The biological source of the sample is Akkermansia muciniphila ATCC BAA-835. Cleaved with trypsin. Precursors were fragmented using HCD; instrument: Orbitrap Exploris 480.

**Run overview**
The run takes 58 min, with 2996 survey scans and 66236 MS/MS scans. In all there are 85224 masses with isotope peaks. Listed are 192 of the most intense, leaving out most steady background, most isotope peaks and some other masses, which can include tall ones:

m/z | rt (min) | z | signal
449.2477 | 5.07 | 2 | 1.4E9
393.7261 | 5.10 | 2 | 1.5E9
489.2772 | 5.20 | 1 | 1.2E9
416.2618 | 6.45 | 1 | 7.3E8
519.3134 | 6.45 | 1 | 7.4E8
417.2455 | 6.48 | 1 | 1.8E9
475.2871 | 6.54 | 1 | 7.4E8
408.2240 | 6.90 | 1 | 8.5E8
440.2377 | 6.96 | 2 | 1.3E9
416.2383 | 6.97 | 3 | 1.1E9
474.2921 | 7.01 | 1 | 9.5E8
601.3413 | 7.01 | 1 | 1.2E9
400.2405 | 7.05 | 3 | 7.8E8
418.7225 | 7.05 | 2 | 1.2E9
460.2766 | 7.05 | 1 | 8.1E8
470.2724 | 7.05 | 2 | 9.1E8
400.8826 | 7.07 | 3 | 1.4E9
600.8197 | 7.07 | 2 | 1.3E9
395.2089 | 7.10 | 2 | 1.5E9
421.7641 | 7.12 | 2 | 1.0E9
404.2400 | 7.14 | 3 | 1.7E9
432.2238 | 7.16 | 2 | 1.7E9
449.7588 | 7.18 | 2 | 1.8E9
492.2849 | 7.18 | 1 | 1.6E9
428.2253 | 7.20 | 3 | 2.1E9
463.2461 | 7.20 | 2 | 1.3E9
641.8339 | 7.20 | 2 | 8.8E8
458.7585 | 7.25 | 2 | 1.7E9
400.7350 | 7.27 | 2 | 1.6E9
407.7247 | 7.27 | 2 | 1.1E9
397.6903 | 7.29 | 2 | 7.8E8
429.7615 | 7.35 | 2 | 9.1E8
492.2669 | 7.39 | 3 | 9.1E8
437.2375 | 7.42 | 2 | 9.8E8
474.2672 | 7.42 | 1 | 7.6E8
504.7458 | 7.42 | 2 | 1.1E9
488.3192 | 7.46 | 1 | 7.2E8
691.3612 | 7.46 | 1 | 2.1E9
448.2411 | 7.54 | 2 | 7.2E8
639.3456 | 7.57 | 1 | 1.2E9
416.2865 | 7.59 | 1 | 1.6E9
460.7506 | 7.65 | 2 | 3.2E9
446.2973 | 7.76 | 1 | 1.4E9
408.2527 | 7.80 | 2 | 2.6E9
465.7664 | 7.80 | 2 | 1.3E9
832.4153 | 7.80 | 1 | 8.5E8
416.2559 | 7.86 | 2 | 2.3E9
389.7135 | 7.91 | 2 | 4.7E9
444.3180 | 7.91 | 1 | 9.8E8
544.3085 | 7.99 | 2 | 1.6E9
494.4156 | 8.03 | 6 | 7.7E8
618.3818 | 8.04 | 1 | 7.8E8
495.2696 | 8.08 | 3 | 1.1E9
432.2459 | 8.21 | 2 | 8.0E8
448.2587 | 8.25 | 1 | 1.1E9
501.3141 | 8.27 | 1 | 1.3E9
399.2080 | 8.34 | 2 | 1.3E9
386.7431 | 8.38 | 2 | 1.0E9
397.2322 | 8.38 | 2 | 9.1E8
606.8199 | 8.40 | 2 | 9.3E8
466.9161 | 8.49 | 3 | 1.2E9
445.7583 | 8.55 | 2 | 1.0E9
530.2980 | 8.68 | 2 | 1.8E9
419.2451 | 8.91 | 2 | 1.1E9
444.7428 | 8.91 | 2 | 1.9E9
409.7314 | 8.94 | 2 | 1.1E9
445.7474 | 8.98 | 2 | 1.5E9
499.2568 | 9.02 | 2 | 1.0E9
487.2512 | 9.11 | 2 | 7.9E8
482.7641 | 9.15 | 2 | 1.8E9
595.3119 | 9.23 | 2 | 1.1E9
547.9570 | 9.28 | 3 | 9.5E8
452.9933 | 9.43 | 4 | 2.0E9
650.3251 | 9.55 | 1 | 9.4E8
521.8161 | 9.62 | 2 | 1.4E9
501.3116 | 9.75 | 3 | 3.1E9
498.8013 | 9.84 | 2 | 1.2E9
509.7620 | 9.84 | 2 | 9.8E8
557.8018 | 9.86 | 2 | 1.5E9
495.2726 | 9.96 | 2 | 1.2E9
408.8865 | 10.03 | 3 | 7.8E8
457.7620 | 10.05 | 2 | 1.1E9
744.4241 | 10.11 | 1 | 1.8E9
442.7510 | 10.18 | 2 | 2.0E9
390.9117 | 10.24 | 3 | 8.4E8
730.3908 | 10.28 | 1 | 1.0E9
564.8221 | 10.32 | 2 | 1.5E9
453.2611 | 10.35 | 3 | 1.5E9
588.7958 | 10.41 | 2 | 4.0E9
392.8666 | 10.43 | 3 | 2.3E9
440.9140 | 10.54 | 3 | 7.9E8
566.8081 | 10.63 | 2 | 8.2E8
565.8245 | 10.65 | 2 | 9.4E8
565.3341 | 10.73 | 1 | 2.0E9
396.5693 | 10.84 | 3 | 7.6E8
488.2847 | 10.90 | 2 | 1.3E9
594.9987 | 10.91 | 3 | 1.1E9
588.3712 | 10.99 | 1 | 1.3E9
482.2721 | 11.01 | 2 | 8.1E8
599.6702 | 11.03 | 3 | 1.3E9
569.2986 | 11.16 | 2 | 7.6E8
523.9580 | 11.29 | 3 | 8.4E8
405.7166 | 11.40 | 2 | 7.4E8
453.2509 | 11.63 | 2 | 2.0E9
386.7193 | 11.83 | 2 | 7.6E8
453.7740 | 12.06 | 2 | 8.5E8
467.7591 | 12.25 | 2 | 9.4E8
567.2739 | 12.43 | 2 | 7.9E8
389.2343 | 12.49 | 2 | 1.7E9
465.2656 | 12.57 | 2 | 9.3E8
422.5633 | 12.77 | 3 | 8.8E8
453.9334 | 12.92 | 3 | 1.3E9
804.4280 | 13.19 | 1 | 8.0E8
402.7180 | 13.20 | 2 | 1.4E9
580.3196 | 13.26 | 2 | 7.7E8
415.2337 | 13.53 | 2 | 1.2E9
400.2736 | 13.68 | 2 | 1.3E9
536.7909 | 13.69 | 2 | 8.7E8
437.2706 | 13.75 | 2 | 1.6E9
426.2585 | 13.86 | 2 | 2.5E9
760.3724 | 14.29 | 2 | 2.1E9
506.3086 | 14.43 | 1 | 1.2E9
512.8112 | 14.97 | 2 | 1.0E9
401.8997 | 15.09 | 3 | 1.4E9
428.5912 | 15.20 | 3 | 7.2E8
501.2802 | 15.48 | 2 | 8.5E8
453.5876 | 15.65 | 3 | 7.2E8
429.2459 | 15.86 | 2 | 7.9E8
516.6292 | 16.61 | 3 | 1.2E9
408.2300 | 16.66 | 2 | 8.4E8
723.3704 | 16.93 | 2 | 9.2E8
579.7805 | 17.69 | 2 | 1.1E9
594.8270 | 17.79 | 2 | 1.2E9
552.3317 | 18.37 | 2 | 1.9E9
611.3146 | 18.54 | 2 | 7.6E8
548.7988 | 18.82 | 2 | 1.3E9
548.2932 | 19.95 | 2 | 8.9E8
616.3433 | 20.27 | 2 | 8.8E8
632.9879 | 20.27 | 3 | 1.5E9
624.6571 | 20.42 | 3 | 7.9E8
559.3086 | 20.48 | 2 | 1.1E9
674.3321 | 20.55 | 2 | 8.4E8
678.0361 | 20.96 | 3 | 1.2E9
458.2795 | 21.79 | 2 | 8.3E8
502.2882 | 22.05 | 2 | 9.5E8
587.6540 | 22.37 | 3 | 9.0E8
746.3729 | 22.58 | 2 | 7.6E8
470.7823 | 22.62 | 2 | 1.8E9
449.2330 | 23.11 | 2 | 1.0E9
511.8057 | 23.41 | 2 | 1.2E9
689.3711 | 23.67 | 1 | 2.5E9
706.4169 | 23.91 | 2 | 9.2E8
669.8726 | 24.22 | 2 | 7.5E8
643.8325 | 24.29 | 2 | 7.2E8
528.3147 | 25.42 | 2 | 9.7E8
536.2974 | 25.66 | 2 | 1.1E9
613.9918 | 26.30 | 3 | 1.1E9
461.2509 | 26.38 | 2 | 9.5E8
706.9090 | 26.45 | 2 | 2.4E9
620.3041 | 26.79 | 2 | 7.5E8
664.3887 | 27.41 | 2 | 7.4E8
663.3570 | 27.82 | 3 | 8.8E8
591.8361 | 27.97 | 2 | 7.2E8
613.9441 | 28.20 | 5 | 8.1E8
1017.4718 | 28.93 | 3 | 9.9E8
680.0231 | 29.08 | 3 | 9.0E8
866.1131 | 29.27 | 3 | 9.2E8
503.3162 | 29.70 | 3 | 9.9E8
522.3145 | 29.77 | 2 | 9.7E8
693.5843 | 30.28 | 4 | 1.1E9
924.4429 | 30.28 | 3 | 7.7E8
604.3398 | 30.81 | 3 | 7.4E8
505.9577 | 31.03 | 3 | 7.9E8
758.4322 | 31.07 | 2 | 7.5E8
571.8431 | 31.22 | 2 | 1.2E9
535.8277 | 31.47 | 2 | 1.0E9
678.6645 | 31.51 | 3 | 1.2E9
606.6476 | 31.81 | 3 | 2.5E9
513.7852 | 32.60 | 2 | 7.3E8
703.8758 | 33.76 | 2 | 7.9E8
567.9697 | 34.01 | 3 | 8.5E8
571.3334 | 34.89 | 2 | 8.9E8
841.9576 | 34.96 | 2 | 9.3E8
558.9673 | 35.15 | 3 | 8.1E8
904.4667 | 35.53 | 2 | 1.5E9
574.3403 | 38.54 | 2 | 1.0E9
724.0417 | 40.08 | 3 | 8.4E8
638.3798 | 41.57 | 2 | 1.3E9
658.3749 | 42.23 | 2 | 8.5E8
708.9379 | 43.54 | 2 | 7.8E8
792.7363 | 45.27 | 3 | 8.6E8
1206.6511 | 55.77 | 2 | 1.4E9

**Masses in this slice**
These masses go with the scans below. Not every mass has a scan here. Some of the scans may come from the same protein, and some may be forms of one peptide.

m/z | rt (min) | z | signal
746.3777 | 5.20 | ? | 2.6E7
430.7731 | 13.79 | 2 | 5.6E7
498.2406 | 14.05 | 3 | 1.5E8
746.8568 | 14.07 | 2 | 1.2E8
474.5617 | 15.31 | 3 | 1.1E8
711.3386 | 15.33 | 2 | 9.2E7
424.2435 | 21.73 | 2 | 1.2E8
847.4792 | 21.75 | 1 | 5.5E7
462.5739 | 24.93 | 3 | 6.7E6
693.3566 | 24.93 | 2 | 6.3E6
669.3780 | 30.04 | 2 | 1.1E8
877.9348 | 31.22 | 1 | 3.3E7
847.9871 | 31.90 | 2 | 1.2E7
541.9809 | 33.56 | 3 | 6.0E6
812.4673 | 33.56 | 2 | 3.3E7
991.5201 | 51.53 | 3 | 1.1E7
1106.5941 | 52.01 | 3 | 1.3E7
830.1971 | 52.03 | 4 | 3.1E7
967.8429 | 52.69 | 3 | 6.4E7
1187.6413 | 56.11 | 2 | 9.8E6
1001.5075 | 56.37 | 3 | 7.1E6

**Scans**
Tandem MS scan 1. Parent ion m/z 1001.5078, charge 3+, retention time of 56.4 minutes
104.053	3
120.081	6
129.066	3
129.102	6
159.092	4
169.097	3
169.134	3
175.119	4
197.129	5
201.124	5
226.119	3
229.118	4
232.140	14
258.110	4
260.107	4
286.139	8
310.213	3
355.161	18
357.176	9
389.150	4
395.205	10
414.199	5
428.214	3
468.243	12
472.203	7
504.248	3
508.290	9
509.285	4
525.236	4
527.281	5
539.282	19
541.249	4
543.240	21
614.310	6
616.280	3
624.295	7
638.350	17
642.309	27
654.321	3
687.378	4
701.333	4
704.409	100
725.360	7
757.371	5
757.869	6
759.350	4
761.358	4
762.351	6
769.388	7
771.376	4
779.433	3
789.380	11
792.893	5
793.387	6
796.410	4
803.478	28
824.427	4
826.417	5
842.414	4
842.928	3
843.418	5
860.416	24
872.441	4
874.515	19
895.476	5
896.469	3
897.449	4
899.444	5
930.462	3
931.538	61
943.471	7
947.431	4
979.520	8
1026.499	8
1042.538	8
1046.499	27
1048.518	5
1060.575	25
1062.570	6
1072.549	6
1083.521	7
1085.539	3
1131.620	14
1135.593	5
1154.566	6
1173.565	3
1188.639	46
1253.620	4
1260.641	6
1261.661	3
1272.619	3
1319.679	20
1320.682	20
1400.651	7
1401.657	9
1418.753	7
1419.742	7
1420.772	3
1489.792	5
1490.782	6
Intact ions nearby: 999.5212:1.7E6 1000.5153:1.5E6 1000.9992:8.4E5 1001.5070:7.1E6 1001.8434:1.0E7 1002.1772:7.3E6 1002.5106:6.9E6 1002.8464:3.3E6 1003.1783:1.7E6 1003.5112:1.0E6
Top candidate: DLGADAVFAWPGAEIAVMGAEGAVPVLYGR
How sure: 99%
Source protein: Carboxyl transferase (Amuc_0201, B2UM96)
Peak annotations: 104.05 imm M, 120.08 imm F, 129.07 int GA, 159.09 imm W, 169.13 int VP-CO, 175.12 y1+, 197.13 int VP, 201.12 a2+, 226.12 int PGA, 229.12 b2+, 232.14 y2+, 258.11 int ADA, 260.11 int MGA, 286.14 b3+, 310.21 int PVL, 355.16 int PGAE, 357.18 b4+, 389.15 int MGAE, 395.21 y3+, 468.24 int PGAEI, 472.20 b5+, 508.29 y4+, 525.24 b6-H2O+, 539.28 int PGAEIA, 543.24 b6+, 624.30 b7-H2O+, 642.31 b7+, 687.38 y6-NH3+, 704.41 y6+, 771.38 b8-H2O+, 789.38 b8+, 803.48 y7+, 842.41 b9-H2O+, 860.42 b9+, 874.52 y8+, 931.54 y9+, 1046.50 b10+, 1060.58 y10+, 1131.62 y11+, 1188.64 y12+, 1319.68 y13+, 1320.68 y13+ M+1, 1400.65 b14+, 1401.66 b14+ M+1, 1418.75 y14+, 1489.79 y15+, 1490.78 y15+ M+1

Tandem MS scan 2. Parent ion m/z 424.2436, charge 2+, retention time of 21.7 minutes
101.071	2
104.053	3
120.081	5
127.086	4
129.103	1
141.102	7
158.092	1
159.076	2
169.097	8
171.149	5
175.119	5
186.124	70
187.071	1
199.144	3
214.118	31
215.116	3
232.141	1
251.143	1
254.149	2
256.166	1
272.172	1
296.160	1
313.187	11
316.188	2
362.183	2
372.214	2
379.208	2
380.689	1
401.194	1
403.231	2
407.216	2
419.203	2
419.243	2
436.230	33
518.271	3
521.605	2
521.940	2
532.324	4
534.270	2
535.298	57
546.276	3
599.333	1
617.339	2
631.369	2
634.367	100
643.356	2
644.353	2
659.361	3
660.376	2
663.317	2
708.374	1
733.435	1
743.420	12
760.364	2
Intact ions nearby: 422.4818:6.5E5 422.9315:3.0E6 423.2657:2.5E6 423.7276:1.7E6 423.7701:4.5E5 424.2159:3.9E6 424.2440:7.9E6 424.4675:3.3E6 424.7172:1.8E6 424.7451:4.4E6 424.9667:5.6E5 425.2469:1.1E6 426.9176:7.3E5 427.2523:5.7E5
Top candidate: NVVVGFGR
How sure: 99%
Source protein: Carboxyl transferase (Amuc_0201, B2UM96)
Peak annotations: 120.08 imm F, 158.09 y1-NH3+, 171.15 int VV-CO, 175.12 y1+, 186.12 a2+, 199.14 int VV, 214.12 b2+, 215.12 y2-NH3+, 232.14 y2+, 256.17 int VVG, 296.16 b3-NH3+, 313.19 b3+, 362.18 y3-NH3+, 379.21 y3+, 419.20 y4-NH3+, 436.23 y4+, 518.27 y5-NH3+, 535.30 y5+, 617.34 y6-NH3+, 634.37 y6+, 733.44 y7+
Probable co-eluting peptide: MFEIREKPEMVER, charge 4, m/z 424.22; its peaks: 403.23 y3+, 534.27 y4+, 663.32 y5+, 760.36 y6+

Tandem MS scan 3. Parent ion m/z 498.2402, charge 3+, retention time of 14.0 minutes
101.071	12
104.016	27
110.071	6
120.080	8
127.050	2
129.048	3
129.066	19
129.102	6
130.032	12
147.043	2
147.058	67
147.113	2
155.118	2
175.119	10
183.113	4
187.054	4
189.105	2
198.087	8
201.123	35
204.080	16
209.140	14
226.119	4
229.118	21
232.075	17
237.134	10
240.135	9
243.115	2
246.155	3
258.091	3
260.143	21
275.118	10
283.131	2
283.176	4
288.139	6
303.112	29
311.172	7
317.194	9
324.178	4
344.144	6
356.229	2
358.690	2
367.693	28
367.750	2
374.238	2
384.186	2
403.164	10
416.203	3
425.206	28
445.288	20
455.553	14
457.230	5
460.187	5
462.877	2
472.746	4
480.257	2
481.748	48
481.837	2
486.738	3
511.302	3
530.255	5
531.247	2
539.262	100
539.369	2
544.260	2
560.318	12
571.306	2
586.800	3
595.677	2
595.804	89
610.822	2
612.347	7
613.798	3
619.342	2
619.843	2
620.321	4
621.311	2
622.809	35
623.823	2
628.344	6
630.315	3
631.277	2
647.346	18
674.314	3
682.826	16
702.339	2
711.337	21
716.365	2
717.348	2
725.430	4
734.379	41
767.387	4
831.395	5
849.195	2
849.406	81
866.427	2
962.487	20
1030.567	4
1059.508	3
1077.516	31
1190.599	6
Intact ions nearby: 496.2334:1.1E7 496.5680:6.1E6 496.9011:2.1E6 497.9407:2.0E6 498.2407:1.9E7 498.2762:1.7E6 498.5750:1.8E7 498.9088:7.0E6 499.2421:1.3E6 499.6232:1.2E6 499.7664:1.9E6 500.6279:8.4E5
Top candidate: AGC(+71.04)LDIDSSDKAAR
How sure: 90%
Source protein: Carboxyl transferase (Amuc_0201, B2UM96)
Peak annotations: 101.07 a2+, 129.07 b2+, 175.12 y1+, 201.12 int LD-CO, 204.08 int GC(+71.04)-CO, 229.12 int LD, 232.08 int GC(+71.04), 246.16 y2+, 260.14 int C(+71.04)L-CO, 275.12 a3+, 288.14 int C(+71.04)L, 303.11 b3+, 317.19 y3+, 324.18 y6++, 344.14 int DID, 358.69 y7-H2O++, 367.69 y7++, 403.16 int C(+71.04)LD, 425.21 y8++, 445.29 y4+, 455.55 y12+++, 457.23 int LDID, 460.19 int GC(+71.04)LD, 472.75 y9-H2O++, 481.75 y9++, 530.26 y10-H2O++, 539.26 y10++, 560.32 y5+, 586.80 y11-H2O++, 595.80 y11++, 630.32 y6-NH3+, 647.35 y6+, 674.31 y12-NH3++, 682.83 y12++, 702.34 y13-H2O++, 711.34 y13++, 716.37 y7-H2O+, 717.35 y7-NH3+, 734.38 y7+, 831.40 y8-H2O+, 849.41 y8+, 962.49 y9+, 1059.51 y10-H2O+, 1077.52 y10+, 1190.60 y11+

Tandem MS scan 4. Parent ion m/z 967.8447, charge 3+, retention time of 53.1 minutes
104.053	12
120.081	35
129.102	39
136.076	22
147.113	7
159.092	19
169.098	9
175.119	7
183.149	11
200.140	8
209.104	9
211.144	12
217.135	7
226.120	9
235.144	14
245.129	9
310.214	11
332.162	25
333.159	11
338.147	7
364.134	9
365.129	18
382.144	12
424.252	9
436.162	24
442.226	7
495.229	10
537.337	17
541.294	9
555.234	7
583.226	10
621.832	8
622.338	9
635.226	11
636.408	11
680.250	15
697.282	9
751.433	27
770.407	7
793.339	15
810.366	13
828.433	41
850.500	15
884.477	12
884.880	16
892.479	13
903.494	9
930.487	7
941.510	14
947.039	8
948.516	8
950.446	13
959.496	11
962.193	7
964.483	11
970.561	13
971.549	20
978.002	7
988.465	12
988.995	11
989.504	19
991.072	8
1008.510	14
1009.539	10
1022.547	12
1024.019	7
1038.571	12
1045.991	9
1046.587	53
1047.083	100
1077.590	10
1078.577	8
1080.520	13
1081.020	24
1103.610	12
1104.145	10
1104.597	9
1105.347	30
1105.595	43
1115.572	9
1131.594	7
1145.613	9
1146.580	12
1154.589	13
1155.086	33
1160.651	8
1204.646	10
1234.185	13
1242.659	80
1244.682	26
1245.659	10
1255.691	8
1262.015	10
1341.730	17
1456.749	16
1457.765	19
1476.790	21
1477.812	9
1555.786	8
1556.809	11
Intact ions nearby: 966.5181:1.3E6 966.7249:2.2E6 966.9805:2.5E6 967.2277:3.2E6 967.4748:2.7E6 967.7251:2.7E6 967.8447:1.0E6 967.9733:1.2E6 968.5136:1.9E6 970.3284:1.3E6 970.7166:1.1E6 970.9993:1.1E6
Top candidate: FCNAFNIPLVNLVDVPGFLPGKNQER
How sure: 90%
Source protein: Carboxyl transferase (Amuc_0201, B2UM96)
Peak annotations: 120.08 imm F, 175.12 y1+, 310.21 int PLV, 365.13 b3+, 424.25 int PLVN, 436.16 b4+, 537.34 int PLVNL, 555.23 a5+, 583.23 b5+, 621.83 y11++, 622.34 y11++ M+1, 636.41 int PLVNLV, 680.25 b6-NH3+, 697.28 b6+, 793.34 b7-NH3+, 810.37 b7+, 828.43 y7+, 884.48 y24+++, 941.51 y8+, 1046.59 y19++, 1047.08 y19++ M+1, 1145.61 y10+, 1242.66 y11+, 1341.73 y12+, 1456.75 y13+

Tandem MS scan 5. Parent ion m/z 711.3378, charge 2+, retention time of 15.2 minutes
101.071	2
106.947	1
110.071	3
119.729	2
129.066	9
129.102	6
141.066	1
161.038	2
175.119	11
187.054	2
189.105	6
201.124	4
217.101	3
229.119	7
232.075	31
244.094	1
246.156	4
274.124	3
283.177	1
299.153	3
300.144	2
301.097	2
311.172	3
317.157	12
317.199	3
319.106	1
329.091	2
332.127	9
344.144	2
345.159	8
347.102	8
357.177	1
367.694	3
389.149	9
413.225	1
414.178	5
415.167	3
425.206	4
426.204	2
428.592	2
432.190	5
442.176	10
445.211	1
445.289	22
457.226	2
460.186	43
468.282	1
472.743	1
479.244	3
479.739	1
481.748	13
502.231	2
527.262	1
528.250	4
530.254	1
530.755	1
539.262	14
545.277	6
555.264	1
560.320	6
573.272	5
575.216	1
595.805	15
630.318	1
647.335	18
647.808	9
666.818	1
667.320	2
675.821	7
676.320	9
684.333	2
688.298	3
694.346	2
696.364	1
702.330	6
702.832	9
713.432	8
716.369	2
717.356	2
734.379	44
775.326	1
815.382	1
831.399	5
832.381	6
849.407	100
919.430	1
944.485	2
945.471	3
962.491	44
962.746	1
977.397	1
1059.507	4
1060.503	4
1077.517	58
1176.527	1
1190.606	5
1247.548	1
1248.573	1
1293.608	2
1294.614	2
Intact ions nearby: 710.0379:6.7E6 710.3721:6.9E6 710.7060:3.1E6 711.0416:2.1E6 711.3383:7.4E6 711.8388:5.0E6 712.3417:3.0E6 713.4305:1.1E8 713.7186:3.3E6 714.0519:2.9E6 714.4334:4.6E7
Compared with scan 3, the neutral mass is about 71.04 Da lighter. Recurring here: that scan's y8+, y8++, y9+, y9++, y10+, y10++, y11+ and y11++. Moved by the same mass, divided by the ion's charge: that scan's b3+ to 232.08, y13++ to 675.82.
Top candidate: AGCLDIDSSDKAAR
How sure: 99%
Source protein: Carboxyl transferase (Amuc_0201, B2UM96)
Peak annotations: 101.07 a2+, 129.07 b2+, 161.04 int GC, 175.12 y1+, 189.11 int CL-CO, 201.12 int LD-CO, 217.10 int CL, 229.12 int LD, 232.08 b3+, 246.16 y2+, 274.12 int GCL, 332.13 int CLD, 344.14 int DID, 345.16 b4+, 367.69 y7++, 389.15 int GCLD, 425.21 y8++, 432.19 a5+, 442.18 b5-H2O+, 445.21 int CLDI, 445.29 y4+, 457.23 int LDID, 460.19 b5+, 472.74 y9-H2O++, 481.75 y9++, 530.25 y10-H2O++, 530.76 y10-H2O++ M+1, 539.26 y10++, 545.28 a6+, 555.26 b6-H2O+, 560.32 y5+, 573.27 b6+, 595.81 y11++, 630.32 y6-NH3+, 666.82 y13-H2O++, 667.32 y13-H2O++ M+1, 675.82 y13++, 676.32 y13++ M+1, 688.30 b7+, 702.33 p-H2O++, 702.83 p-H2O++ M+1, 716.37 y7-H2O+, 717.36 y7-NH3+, 734.38 y7+, 775.33 b8+, 831.40 y8-H2O+, 832.38 y8-NH3+, 849.41 y8+, 944.49 y9-H2O+, 945.47 y9-NH3+, 962.49 y9+, 977.40 b10+, 1059.51 y10-H2O+, 1060.50 y10-H2O+ M+1, 1077.52 y10+, 1176.53 b12+, 1190.61 y11+, 1247.55 b13+, 1293.61 y12+, 1294.61 y12+ M+1

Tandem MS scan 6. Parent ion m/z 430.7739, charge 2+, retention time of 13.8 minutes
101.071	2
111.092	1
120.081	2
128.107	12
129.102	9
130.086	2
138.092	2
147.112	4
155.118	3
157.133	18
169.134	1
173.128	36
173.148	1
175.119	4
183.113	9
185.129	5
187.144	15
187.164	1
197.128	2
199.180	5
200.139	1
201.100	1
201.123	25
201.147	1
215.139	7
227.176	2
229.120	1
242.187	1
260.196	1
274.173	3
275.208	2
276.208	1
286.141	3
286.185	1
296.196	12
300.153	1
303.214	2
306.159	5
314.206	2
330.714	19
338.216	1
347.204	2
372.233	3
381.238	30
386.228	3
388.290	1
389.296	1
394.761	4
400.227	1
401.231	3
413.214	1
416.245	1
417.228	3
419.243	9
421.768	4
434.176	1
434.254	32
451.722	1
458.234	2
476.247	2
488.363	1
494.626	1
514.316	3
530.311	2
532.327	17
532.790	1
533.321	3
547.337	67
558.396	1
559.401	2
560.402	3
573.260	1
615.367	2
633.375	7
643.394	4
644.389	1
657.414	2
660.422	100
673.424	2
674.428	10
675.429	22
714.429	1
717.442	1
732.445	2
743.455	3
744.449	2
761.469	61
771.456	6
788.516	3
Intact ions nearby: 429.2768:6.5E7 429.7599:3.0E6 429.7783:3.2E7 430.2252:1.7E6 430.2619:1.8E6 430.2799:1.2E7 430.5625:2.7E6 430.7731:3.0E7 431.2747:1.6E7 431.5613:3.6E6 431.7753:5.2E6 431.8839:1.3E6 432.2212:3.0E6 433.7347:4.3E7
Top candidate: VTLIMRK
How sure: 99%
Source protein: Carboxyl transferase (Amuc_0201, B2UM96)
Peak annotations: 129.10 y1-H2O+, 130.09 y1-NH3+, 147.11 y1+, 173.13 a2+, 183.11 b2-H2O+, 187.14 int TL-CO, 197.13 int TL-H2O, 199.18 int LI-CO, 201.12 b2+, 215.14 int TL, 227.18 int LI, 274.17 y4++, 286.19 y2-NH3+, 296.20 b3-H2O+, 303.21 y2+, 314.21 b3+, 330.71 y5++, 372.23 y6-H2O++, 381.24 y6++, 401.23 int IMR, 416.25 y3-H2O+, 417.23 y3-NH3+, 421.77 p-H2O++, 434.25 y3+, 514.32 int LIMR, 530.31 y4-NH3+, 547.34 y4+, 643.39 y5-NH3+, 660.42 y5+, 714.43 b6+, 743.46 y6-H2O+, 744.45 y6-NH3+, 761.47 y6+
Probable co-eluting peptide: ALDAVLKK, charge 2, m/z 429.28; its peaks: 185.13 b2+, 275.21 y2+, 300.15 b3+, 388.29 y3+, 558.40 y5+, 673.42 y6+

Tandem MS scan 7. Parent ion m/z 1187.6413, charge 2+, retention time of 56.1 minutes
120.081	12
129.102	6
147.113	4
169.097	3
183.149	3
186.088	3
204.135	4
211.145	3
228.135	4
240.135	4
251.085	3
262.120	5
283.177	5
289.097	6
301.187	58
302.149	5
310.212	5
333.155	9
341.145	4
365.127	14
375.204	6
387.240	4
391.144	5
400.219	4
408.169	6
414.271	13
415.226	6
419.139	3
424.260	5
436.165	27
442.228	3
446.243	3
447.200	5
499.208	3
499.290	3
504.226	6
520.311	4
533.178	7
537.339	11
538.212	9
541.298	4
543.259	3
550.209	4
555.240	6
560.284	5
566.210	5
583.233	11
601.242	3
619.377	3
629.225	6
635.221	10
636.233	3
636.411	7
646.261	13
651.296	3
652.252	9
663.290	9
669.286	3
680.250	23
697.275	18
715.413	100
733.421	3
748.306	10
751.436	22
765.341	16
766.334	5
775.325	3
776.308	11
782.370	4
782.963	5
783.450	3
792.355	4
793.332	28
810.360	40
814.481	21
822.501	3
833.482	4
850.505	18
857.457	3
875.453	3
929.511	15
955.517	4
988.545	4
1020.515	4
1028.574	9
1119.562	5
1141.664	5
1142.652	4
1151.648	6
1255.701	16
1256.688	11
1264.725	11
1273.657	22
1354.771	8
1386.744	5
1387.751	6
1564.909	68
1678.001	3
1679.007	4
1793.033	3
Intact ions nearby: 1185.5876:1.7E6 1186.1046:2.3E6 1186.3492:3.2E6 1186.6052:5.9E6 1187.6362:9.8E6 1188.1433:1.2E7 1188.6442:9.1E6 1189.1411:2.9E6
Relative to scan 4, this peptide measures about 527.24 Da lighter. Recurring here: that scan's b3+, b4+, b5+, b6+ and b7+. Shifted by that mass: that scan's y7+ to 301.19 (y3+ here), y8+ to 414.27 (y4+ here), y11+ to 715.41 (y7+ here), y12+ to 814.48 (y8+ here), y13+ to 929.51 (y9+ here).
Top candidate: FCNAFNIPLVNLVDVPGFLPGK
How sure: 99%
Source protein: Carboxyl transferase (Amuc_0201, B2UM96)
Peak annotations: 120.08 imm F, 129.10 y1-H2O+, 147.11 y1+, 183.15 int IP-CO, 186.09 int NA, 204.14 y2+, 211.15 int IP, 228.14 int NI, 251.09 b2+, 262.12 int FN, 283.18 y3-H2O+, 289.10 int CNA, 301.19 y3+, 302.15 int PGF, 310.21 int PLV, 333.16 int NAF, 365.13 b3+, 375.20 int FNI, 408.17 a4+, 414.27 y4+, 419.14 b4-NH3+, 436.17 b4+, 442.23 int NLVD, 446.24 int AFNI, 447.20 int NAFN, 537.34 int PLVNL, 555.24 a5+, 566.21 b5-NH3+, 583.23 b5+, 636.41 int PLVNLV, 669.29 a6+, 680.25 b6-NH3+, 697.28 b6+, 715.41 y7+, 782.37 a7+, 782.96 y15++, 792.36 b7-H2O+, 793.33 b7-NH3+, 810.36 b7+, 814.48 y8+, 929.51 y9+, 1028.57 y10+, 1119.56 b10+, 1141.66 y11+, 1255.70 y12+, 1354.77 y13+, 1564.91 y15+, 1678.00 y16+, 1679.01 y16+ M+1

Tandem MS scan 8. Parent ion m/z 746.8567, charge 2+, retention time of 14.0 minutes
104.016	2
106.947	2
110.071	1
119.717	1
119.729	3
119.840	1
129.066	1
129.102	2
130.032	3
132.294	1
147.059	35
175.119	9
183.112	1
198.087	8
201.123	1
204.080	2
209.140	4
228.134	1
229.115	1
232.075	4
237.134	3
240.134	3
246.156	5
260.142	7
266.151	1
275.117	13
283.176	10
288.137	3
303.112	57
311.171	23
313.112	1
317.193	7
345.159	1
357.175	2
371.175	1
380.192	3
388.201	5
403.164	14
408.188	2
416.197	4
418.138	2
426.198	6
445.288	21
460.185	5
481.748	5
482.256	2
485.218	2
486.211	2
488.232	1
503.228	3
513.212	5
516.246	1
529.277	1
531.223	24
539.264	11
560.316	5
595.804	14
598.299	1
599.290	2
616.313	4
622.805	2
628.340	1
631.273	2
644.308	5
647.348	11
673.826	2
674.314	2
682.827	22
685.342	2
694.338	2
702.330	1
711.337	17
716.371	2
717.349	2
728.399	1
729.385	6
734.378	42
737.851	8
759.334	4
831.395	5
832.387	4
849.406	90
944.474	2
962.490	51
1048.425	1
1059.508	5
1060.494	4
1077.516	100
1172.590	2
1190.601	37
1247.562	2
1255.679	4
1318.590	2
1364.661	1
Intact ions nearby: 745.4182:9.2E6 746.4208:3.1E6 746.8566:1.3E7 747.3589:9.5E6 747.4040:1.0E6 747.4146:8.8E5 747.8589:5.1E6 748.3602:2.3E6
The same neutral mass as scan 3, at another charge and at about the same time. The peaks in common include scan 3's y9+, y9++, y10+, y10++, y11+, y11++, y12++ and y13++.
Top candidate: AGC(+71.04)LDIDSSDKAAR
How sure: 90%
Source protein: Carboxyl transferase (Amuc_0201, B2UM96)
Peak annotations: 129.07 b2+, 175.12 y1+, 204.08 int GC(+71.04)-CO, 232.08 int GC(+71.04), 246.16 y2+, 260.14 int C(+71.04)L-CO, 275.12 a3+, 288.14 int C(+71.04)L, 303.11 b3+, 317.19 y3+, 345.16 int GC(+71.04)L, 388.20 a4+, 403.16 int C(+71.04)LD, 416.20 b4+, 445.29 y4+, 460.19 int GC(+71.04)LD, 481.75 y9++, 503.23 a5+, 513.21 b5-H2O+, 516.25 int C(+71.04)LDI, 531.22 b5+, 539.26 y10++, 560.32 y5+, 595.80 y11++, 616.31 a6+, 644.31 b6+, 647.35 y6+, 673.83 y12-H2O++, 674.31 y12-NH3++, 682.83 y12++, 702.33 y13-H2O++, 711.34 y13++, 716.37 y7-H2O+, 717.35 y7-NH3+, 734.38 y7+, 737.85 p-H2O++, 759.33 b7+, 831.40 y8-H2O+, 832.39 y8-NH3+, 849.41 y8+, 944.47 y9-H2O+, 962.49 y9+, 1048.43 b10+, 1059.51 y10-H2O+, 1060.49 y10-NH3+, 1077.52 y10+, 1172.59 y11-H2O+, 1190.60 y11+, 1247.56 b12+, 1318.59 b13+

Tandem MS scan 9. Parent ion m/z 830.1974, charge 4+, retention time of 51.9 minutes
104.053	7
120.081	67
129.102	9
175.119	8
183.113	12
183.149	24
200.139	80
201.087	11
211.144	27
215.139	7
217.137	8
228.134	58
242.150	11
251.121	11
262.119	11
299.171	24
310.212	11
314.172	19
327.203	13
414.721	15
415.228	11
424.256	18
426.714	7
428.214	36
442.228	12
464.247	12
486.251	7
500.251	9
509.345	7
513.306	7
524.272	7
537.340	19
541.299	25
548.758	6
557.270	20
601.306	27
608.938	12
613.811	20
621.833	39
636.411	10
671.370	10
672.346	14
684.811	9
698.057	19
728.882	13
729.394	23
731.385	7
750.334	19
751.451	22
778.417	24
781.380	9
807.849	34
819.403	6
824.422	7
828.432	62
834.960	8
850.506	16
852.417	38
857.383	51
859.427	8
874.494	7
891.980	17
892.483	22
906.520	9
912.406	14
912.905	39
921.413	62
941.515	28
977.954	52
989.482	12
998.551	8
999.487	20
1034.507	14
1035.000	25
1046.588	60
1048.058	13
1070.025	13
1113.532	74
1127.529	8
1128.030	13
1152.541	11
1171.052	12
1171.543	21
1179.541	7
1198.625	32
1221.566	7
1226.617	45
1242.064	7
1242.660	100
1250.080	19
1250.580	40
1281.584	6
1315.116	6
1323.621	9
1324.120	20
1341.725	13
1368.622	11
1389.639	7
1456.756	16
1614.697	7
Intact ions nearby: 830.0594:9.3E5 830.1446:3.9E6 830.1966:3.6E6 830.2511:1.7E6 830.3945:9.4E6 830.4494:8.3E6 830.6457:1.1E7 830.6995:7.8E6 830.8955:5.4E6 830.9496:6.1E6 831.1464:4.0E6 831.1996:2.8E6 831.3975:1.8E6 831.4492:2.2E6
Against scan 4, this peptide measures about 416.25 Da heavier. Recurring here: scan 4's y1+, y7+, y8+, y11+, y11++, y12+, y13+ and y19++. Shifted by that mass: that scan's b3+ to 781.38 (b6+ here), b4+ to 852.42 (b7+ here), b5+ to 999.49 (b8+ here), b6+ to 1113.53 (b9+ here), b7+ to 1226.62 (b10+ here).
Top candidate: FIRFCNAFNIPLVNLVDVPGFLPGKNQER
How sure: 99%
Source protein: Carboxyl transferase (Amuc_0201, B2UM96)
Peak annotations: 120.08 imm F, 175.12 y1+, 310.21 int PLV, 314.17 int VDV, 327.20 int LVN, 414.72 y7++, 424.26 int PLVN, 426.71 b7++, 442.23 int NLVD, 486.25 y13+++, 500.25 b8++, 537.34 int PLVNL, 548.76 b9-NH3++, 557.27 b9++, 613.81 b10++, 621.83 y11++, 636.41 int PLVNLV, 671.37 y12++, 698.06 y19+++, 728.88 y13++, 731.39 y6+, 778.42 y14++, 781.38 b6+, 824.42 a7+, 828.43 y7+, 834.96 y15++, 852.42 b7+, 891.98 y16++, 892.48 y16++ M+1, 941.52 y8+, 999.49 b8+, 1046.59 y19++, 1113.53 b9+, 1198.63 a10+, 1226.62 b10+, 1242.66 y11+, 1341.73 y12+, 1456.76 y13+
Probable co-eluting peptide: NLAEIMFGTSDALIQVDMSEYMEKHTTSR, charge 4, m/z 830.14; its peaks: 228.13 b2+, 299.17 b3+, 428.21 b4+, 464.25 y4+, 541.30 b5+, 601.31 y5+, 819.40 b7+, 989.48 y8+, 1152.54 y9+, 1179.54 b11+, 1250.58 b12+, 1281.58 y10+, 1368.62 y11+, 1614.70 y13+

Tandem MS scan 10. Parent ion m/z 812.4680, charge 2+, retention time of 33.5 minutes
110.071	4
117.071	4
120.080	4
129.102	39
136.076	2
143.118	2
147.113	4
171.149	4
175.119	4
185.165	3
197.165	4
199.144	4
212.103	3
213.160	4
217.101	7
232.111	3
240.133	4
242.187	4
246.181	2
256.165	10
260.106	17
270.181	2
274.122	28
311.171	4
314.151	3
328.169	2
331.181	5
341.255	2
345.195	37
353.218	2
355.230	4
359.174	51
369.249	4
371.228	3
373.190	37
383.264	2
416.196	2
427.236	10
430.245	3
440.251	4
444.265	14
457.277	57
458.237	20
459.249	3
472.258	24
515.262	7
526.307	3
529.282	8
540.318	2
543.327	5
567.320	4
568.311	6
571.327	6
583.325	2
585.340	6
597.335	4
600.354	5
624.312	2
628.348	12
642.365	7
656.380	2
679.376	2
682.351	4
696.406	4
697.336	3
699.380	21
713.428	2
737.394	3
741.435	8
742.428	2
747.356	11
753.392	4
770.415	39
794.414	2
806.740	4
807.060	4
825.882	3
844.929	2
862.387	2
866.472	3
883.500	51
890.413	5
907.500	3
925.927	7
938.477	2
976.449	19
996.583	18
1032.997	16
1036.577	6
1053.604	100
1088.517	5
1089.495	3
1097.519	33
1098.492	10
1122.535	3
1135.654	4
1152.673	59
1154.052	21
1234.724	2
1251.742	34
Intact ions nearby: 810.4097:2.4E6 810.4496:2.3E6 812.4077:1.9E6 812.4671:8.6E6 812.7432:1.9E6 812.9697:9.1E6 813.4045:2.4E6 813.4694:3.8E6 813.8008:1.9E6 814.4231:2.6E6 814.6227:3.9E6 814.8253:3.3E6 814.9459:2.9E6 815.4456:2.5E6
Top candidate: ICGVVVGIIANQPNVK
How sure: 99%
Source protein: Carboxyl transferase (Amuc_0201, B2UM96)
Peak annotations: 129.10 y1-H2O+, 147.11 y1+, 171.15 int VV-CO, 199.14 int VV, 212.10 int PN, 217.10 b2+, 246.18 y2+, 256.17 int GVV, 260.11 int CGV, 270.18 int VGI, 274.12 b3+, 311.17 int PNV, 345.20 a4+, 359.17 int CGVV, 369.25 int VVGI, 373.19 b4+, 383.26 int VGII, 440.25 y4-NH3+, 444.27 a5+, 457.28 y4+, 472.26 b5+, 568.31 y5-NH3+, 571.33 b6+, 585.34 y5+, 600.35 a7+, 628.35 b7+, 682.35 y6-NH3+, 699.38 y6+, 741.44 b8+, 753.39 y7-NH3+, 770.42 y7+, 866.47 y8-NH3+, 883.50 y8+, 996.58 y9+, 1036.58 y10-NH3+, 1053.60 y10+, 1135.65 y11-NH3+, 1152.67 y11+, 1234.72 y12-NH3+, 1251.74 y12+
Probable co-eluting peptide: KLELTAEQERDFLDAMQAGNR, charge 3, m/z 812.41; its peaks: 175.12 y1+, 242.19 b2+, 371.23 b3+, 747.36 y7+, 862.39 y8+, 1122.54 y10+

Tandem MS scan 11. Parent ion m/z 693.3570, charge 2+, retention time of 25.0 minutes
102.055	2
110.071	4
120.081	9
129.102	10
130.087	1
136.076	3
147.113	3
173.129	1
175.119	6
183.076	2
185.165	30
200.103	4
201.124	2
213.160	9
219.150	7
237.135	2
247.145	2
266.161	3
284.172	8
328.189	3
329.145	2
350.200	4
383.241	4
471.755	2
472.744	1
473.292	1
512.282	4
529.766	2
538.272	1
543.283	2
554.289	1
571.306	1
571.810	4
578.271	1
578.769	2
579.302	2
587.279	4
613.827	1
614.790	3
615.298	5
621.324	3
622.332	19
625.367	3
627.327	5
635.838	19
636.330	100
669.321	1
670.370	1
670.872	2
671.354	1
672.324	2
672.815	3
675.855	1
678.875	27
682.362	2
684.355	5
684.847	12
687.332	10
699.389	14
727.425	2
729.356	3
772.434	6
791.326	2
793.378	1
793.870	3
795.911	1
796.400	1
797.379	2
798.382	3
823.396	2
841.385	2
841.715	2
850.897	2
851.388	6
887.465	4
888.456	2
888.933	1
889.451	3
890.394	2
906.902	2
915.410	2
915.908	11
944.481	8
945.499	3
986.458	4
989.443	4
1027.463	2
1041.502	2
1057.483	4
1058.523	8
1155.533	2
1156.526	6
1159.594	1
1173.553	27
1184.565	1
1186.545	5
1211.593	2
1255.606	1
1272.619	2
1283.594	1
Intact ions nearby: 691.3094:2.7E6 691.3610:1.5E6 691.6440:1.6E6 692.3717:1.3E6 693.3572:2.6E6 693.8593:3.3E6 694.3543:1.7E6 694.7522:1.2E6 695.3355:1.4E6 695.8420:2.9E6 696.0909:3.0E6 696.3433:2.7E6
Top candidate: LVDNGDFLEVHK
How sure: 99%
Source protein: Carboxyl transferase (Amuc_0201, B2UM96)
Peak annotations: 102.06 imm E, 110.07 imm H, 120.08 imm F, 129.10 y1-H2O+, 130.09 y1-NH3+, 147.11 y1+, 185.17 a2+, 213.16 b2+, 266.16 y2-H2O+, 284.17 y2+, 328.19 b3+, 329.15 int VDN, 383.24 y3+, 472.74 y8++, 512.28 y4+, 529.77 y9++, 578.27 y10-H2O++, 578.77 y10-NH3++, 587.28 y10++, 625.37 y5+, 684.36 p-H2O++, 684.85 p-NH3++, 772.43 y6+, 887.47 y7+, 944.48 y8+, 1041.50 y9-NH3+, 1058.52 y9+, 1155.53 y10-H2O+, 1156.53 y10-NH3+, 1173.55 y10+, 1272.62 y11+

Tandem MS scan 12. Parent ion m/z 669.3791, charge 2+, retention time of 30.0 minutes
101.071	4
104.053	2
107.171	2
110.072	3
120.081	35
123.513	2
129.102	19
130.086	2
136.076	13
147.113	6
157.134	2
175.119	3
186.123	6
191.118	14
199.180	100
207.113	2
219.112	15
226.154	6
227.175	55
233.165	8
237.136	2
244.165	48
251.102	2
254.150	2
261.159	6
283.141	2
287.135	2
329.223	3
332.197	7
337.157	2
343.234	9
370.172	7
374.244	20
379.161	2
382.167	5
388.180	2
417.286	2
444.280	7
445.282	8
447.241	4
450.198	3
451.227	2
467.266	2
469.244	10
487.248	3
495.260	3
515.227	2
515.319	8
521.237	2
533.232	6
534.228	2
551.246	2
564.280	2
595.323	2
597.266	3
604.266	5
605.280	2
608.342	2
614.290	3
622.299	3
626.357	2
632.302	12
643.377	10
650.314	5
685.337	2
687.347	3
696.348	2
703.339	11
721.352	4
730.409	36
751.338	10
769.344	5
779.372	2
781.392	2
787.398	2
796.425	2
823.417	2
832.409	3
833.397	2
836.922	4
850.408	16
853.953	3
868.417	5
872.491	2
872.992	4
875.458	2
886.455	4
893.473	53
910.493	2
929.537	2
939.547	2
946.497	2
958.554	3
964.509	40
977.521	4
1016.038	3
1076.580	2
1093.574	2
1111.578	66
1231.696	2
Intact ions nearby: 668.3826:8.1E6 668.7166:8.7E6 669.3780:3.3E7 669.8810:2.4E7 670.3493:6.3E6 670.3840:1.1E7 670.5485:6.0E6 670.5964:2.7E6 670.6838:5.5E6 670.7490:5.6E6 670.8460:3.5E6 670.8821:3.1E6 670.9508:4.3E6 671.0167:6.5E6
Top candidate: LIFAYSQATVPK
How sure: 99%
Source protein: Carboxyl transferase (Amuc_0201, B2UM96)
Peak annotations: 101.07 imm Q, 120.08 imm F, 129.10 y1-H2O+, 130.09 y1-NH3+, 136.08 imm Y, 147.11 y1+, 191.12 int FA-CO, 199.18 a2+, 219.11 int FA, 226.15 y2-H2O+, 227.18 b2+, 233.17 int IF-CO, 244.17 y2+, 251.10 int YS, 261.16 int IF, 287.14 int SQA, 332.20 int IFA, 343.23 y3+, 374.24 b3+, 379.16 int YSQ, 388.18 int SQAT, 417.29 a4+, 444.28 y4+, 445.28 b4+, 447.24 y8++, 450.20 int AYSQ, 495.26 int IFAY, 515.32 y5+, 608.34 b5+, 626.36 y6-NH3+, 643.38 y6+, 730.41 y7+, 875.46 y8-H2O+, 893.47 y8+, 946.50 y9-H2O+, 964.51 y9+, 1076.58 b10-H2O+, 1093.57 y10-H2O+, 1111.58 y10+

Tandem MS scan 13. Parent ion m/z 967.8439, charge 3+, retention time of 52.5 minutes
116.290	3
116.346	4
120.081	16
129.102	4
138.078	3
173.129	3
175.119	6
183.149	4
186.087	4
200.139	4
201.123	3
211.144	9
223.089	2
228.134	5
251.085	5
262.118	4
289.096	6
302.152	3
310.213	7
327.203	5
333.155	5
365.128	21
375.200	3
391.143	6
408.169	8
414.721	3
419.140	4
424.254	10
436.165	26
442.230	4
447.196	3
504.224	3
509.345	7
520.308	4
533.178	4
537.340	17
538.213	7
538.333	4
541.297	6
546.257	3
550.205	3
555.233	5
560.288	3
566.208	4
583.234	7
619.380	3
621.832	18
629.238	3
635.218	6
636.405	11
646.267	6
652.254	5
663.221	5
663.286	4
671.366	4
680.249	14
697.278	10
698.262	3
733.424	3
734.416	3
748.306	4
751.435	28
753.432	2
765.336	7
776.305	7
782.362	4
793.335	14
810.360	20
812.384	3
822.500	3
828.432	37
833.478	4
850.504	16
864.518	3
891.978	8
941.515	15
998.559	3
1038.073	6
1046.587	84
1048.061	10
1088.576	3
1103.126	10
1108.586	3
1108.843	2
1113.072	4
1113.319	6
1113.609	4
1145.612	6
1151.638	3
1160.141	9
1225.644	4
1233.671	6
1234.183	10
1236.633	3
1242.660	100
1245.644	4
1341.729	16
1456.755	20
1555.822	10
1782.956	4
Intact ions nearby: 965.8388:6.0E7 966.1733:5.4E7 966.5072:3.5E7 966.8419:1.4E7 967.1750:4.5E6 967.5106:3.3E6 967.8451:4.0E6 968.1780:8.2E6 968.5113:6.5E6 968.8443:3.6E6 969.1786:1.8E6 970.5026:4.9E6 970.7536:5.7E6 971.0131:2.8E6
Same precursor as scan 4. Recurring here: scan 4's y7+, y8+, y10+, y11+, y11++, y12+, y13+ and y19++.
Top candidate: FCNAFNIPLVNLVDVPGFLPGKNQER
How sure: 99%
Source protein: Carboxyl transferase (Amuc_0201, B2UM96)
Peak annotations: 120.08 imm F, 175.12 y1+, 183.15 int IP-CO, 186.09 int NA, 200.14 int NI-CO, 211.14 int IP, 223.09 a2+, 228.13 int NI, 251.09 b2+, 262.12 int FN, 289.10 int CNA, 302.15 int PGF, 310.21 int PLV, 327.20 int LVN, 333.16 int NAF, 365.13 b3+, 375.20 int FNI, 408.17 a4+, 414.72 y7++, 419.14 b4-NH3+, 424.25 int PLVN, 436.17 b4+, 442.23 int NLVD, 447.20 int NAFN, 537.34 int PLVNL, 566.21 b5-NH3+, 583.23 b5+, 621.83 y11++, 636.41 int PLVNLV, 671.37 y12++, 680.25 b6-NH3+, 697.28 b6+, 782.36 a7+, 793.34 b7-NH3+, 810.36 b7+, 828.43 y7+, 891.98 y16++, 941.52 y8+, 1038.07 y19-NH3++, 1046.59 y19++, 1088.58 y9+, 1103.13 y20++, 1145.61 y10+, 1151.64 y21-NH3++, 1160.14 y21++, 1233.67 y22++, 1234.18 y22++ M+1, 1242.66 y11+, 1341.73 y12+, 1456.76 y13+, 1555.82 y14+, 1782.96 y16+

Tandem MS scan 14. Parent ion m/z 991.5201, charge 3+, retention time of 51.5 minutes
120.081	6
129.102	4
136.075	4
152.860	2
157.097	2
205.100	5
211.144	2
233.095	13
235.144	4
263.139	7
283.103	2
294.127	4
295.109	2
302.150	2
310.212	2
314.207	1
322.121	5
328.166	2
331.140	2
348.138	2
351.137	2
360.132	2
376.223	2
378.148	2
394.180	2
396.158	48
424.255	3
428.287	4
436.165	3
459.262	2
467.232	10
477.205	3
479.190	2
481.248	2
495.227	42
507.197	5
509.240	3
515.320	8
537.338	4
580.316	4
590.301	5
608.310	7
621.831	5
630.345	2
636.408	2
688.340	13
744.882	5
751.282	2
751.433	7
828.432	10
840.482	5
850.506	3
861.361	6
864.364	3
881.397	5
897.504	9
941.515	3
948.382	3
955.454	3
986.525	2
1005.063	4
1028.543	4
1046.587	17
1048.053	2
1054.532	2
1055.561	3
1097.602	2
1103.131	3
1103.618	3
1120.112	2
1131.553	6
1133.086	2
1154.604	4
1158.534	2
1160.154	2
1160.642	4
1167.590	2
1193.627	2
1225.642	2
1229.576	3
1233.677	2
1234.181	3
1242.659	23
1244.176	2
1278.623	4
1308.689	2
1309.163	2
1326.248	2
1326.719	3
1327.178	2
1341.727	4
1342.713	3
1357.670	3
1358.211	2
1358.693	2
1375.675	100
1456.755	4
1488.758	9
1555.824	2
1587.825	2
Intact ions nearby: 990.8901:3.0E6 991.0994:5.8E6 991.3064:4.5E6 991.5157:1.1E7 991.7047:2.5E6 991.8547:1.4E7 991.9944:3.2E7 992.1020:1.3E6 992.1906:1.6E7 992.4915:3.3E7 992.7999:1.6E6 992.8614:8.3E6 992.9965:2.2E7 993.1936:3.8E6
Top candidate: FC(+71.04)NAFNIPLVNLVDVPGFLPGKNQER
How sure: 40%
Not ruled out: other, probability 60%
Source protein: Carboxyl transferase (Amuc_0201, B2UM96), if the peptide is right
Peak annotations: 120.08 imm F, 294.13 a2+, 322.12 b2+, 436.17 b3+, 507.20 b4+, 621.83 y11++, 751.28 b6-NH3+, 828.43 y7+, 864.36 b7-NH3+, 881.40 b7+, 941.52 y8+, 1046.59 y19++, 1103.13 y20++, 1160.15 y21++, 1225.64 y11-NH3+, 1233.68 y22++, 1234.18 y22++ M+1, 1242.66 y11+, 1341.73 y12+, 1456.76 y13+, 1555.82 y14+

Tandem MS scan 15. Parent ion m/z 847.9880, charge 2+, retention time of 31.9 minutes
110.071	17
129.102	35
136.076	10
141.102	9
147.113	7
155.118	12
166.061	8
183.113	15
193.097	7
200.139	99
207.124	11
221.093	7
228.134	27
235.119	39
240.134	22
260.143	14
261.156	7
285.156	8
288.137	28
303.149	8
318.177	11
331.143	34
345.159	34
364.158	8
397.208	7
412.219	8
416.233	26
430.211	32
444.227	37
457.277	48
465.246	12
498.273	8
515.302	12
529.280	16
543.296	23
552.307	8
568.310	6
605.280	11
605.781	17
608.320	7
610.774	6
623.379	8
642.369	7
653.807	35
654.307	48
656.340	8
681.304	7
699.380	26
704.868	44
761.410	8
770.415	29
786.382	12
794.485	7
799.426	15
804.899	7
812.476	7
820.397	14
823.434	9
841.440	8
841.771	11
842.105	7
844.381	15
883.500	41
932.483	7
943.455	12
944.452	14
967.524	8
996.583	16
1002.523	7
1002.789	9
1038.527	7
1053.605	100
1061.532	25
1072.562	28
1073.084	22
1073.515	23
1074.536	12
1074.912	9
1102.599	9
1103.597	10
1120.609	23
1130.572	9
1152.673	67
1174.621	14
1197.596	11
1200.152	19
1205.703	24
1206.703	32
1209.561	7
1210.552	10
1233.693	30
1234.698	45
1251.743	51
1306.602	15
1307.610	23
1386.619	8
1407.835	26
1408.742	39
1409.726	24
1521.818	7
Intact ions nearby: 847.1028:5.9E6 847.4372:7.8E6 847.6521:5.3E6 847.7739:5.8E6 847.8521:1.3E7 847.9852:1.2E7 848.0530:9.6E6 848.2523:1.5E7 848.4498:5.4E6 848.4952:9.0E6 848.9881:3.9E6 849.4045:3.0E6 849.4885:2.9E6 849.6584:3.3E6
Against scan 10, this peptide measures about 71.04 Da heavier. The peaks in common include that scan's y1+, y4+, y7+, y8+, y10+, y11+ and y12+. Moved by the same mass: scan 10's b2+ to 288.14, b3+ to 345.16, b4+ to 444.23, b5+ to 543.30, b6+ to 642.37.
Top candidate: IC(+71.04)GVVVGIIANQPNVK
How sure: 75%
Not ruled out: other, probability 25%
Source protein: Carboxyl transferase (Amuc_0201, B2UM96), if the peptide is right
Peak annotations: 129.10 y1-H2O+, 147.11 y1+, 260.14 a2+, 288.14 b2+, 331.14 int C(+71.04)GV, 345.16 b3+, 416.23 a4+, 430.21 int C(+71.04)GVV, 444.23 b4+, 457.28 y4+, 515.30 a5+, 543.30 b5+, 568.31 y5-NH3+, 642.37 b6+, 699.38 b7+, 770.42 y7+, 812.48 b8+, 883.50 y8+, 996.58 b10+, 1053.61 y10+, 1152.67 y11+, 1251.74 y12+, 1407.84 y14+

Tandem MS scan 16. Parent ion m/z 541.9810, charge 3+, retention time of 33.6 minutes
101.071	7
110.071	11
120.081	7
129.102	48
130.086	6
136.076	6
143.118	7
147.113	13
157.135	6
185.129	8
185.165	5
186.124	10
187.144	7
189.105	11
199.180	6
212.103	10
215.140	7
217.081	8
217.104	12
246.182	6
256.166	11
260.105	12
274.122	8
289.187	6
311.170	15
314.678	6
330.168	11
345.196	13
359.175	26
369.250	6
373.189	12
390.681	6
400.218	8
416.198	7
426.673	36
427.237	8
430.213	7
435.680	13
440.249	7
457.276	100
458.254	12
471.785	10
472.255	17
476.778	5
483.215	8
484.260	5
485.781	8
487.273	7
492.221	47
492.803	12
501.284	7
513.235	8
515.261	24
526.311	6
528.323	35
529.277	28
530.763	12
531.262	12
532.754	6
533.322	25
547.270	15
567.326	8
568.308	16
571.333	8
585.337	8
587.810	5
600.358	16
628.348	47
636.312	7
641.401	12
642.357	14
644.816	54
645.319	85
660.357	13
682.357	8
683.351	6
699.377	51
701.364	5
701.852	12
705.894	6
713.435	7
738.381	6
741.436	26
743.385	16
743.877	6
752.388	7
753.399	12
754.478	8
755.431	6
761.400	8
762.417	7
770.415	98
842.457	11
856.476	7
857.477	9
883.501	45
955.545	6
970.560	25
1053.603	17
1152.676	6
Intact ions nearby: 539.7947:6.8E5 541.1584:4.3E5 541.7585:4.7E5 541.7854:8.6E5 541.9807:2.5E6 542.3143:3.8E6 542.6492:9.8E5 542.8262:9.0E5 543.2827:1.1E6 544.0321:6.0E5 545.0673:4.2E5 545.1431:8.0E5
Same neutral mass as scan 10, at another charge and at about the same time. Shared peaks include that scan's y2+, y4+, y5+, y6+, y7+, y8+, y10+ and y11+.
Top candidate: ICGVVVGIIANQPNVK
How sure: 99%
Source protein: Carboxyl transferase (Amuc_0201, B2UM96)
Peak annotations: 101.07 imm Q, 129.10 y1-H2O+, 130.09 y1-NH3+, 147.11 y1+, 189.11 a2+, 217.10 b2+, 246.18 y2+, 256.17 int GVV, 260.11 int CGV, 274.12 b3+, 311.17 int PNV, 345.20 a4+, 359.18 int CGVV, 369.25 int VVGI, 373.19 b4+, 440.25 y4-NH3+, 457.28 y4+, 472.26 b5+, 568.31 y5-NH3+, 571.33 b6+, 585.34 y5+, 600.36 a7+, 628.35 b7+, 682.36 y6-NH3+, 699.38 y6+, 713.44 a8+, 741.44 b8+, 770.42 y7+, 883.50 y8+, 1053.60 y10+, 1152.68 y11+

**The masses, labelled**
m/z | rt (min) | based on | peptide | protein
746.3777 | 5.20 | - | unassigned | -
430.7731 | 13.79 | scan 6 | VTLIMRK | Carboxyl transferase (B2UM96)
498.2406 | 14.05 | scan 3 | AGC(+71.04)LDIDSSDKAAR | Carboxyl transferase (B2UM96)
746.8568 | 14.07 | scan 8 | AGC(+71.04)LDIDSSDKAAR | Carboxyl transferase (B2UM96)
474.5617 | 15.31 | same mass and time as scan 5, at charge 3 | AGCLDIDSSDKAAR | Carboxyl transferase (B2UM96)
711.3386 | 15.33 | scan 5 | AGCLDIDSSDKAAR | Carboxyl transferase (B2UM96)
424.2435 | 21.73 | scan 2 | NVVVGFGR | Carboxyl transferase (B2UM96)
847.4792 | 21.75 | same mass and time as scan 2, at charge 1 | NVVVGFGR | Carboxyl transferase (B2UM96)
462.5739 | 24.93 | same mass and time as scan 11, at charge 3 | LVDNGDFLEVHK | Carboxyl transferase (B2UM96)
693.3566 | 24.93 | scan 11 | LVDNGDFLEVHK | Carboxyl transferase (B2UM96)
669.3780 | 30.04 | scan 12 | LIFAYSQATVPK | Carboxyl transferase (B2UM96)
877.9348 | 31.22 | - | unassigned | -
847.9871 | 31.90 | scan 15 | IC(+71.04)GVVVGIIANQPNVK (uncertain) | Carboxyl transferase (B2UM96), if the peptide is right
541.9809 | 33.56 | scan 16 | ICGVVVGIIANQPNVK | Carboxyl transferase (B2UM96)
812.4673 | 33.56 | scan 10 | ICGVVVGIIANQPNVK | Carboxyl transferase (B2UM96)
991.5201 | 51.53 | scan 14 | FC(+71.04)NAFNIPLVNLVDVPGFLPGKNQER (only a guess) | Carboxyl transferase (B2UM96), if the peptide is right
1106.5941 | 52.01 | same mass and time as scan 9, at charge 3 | FIRFCNAFNIPLVNLVDVPGFLPGKNQER | Carboxyl transferase (B2UM96)
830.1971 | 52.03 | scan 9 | FIRFCNAFNIPLVNLVDVPGFLPGKNQER | Carboxyl transferase (B2UM96)
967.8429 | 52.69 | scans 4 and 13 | FCNAFNIPLVNLVDVPGFLPGKNQER | Carboxyl transferase (B2UM96)
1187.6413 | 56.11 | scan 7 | FCNAFNIPLVNLVDVPGFLPGK | Carboxyl transferase (B2UM96)
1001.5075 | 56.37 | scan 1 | DLGADAVFAWPGAEIAVMGAEGAVPVLYGR | Carboxyl transferase (B2UM96)

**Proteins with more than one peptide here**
- Scans 1, 2, 3, 4, 5, 6, 7, 8, 9, 10, 11, 12, 13 and 16: 10 peptides of Carboxyl transferase (Amuc_0201, B2UM96). These scans cover residues 294-305, 310-376, 386-404 and 417-446 of its 521 residues. Scans 14 and 15 may belong here too.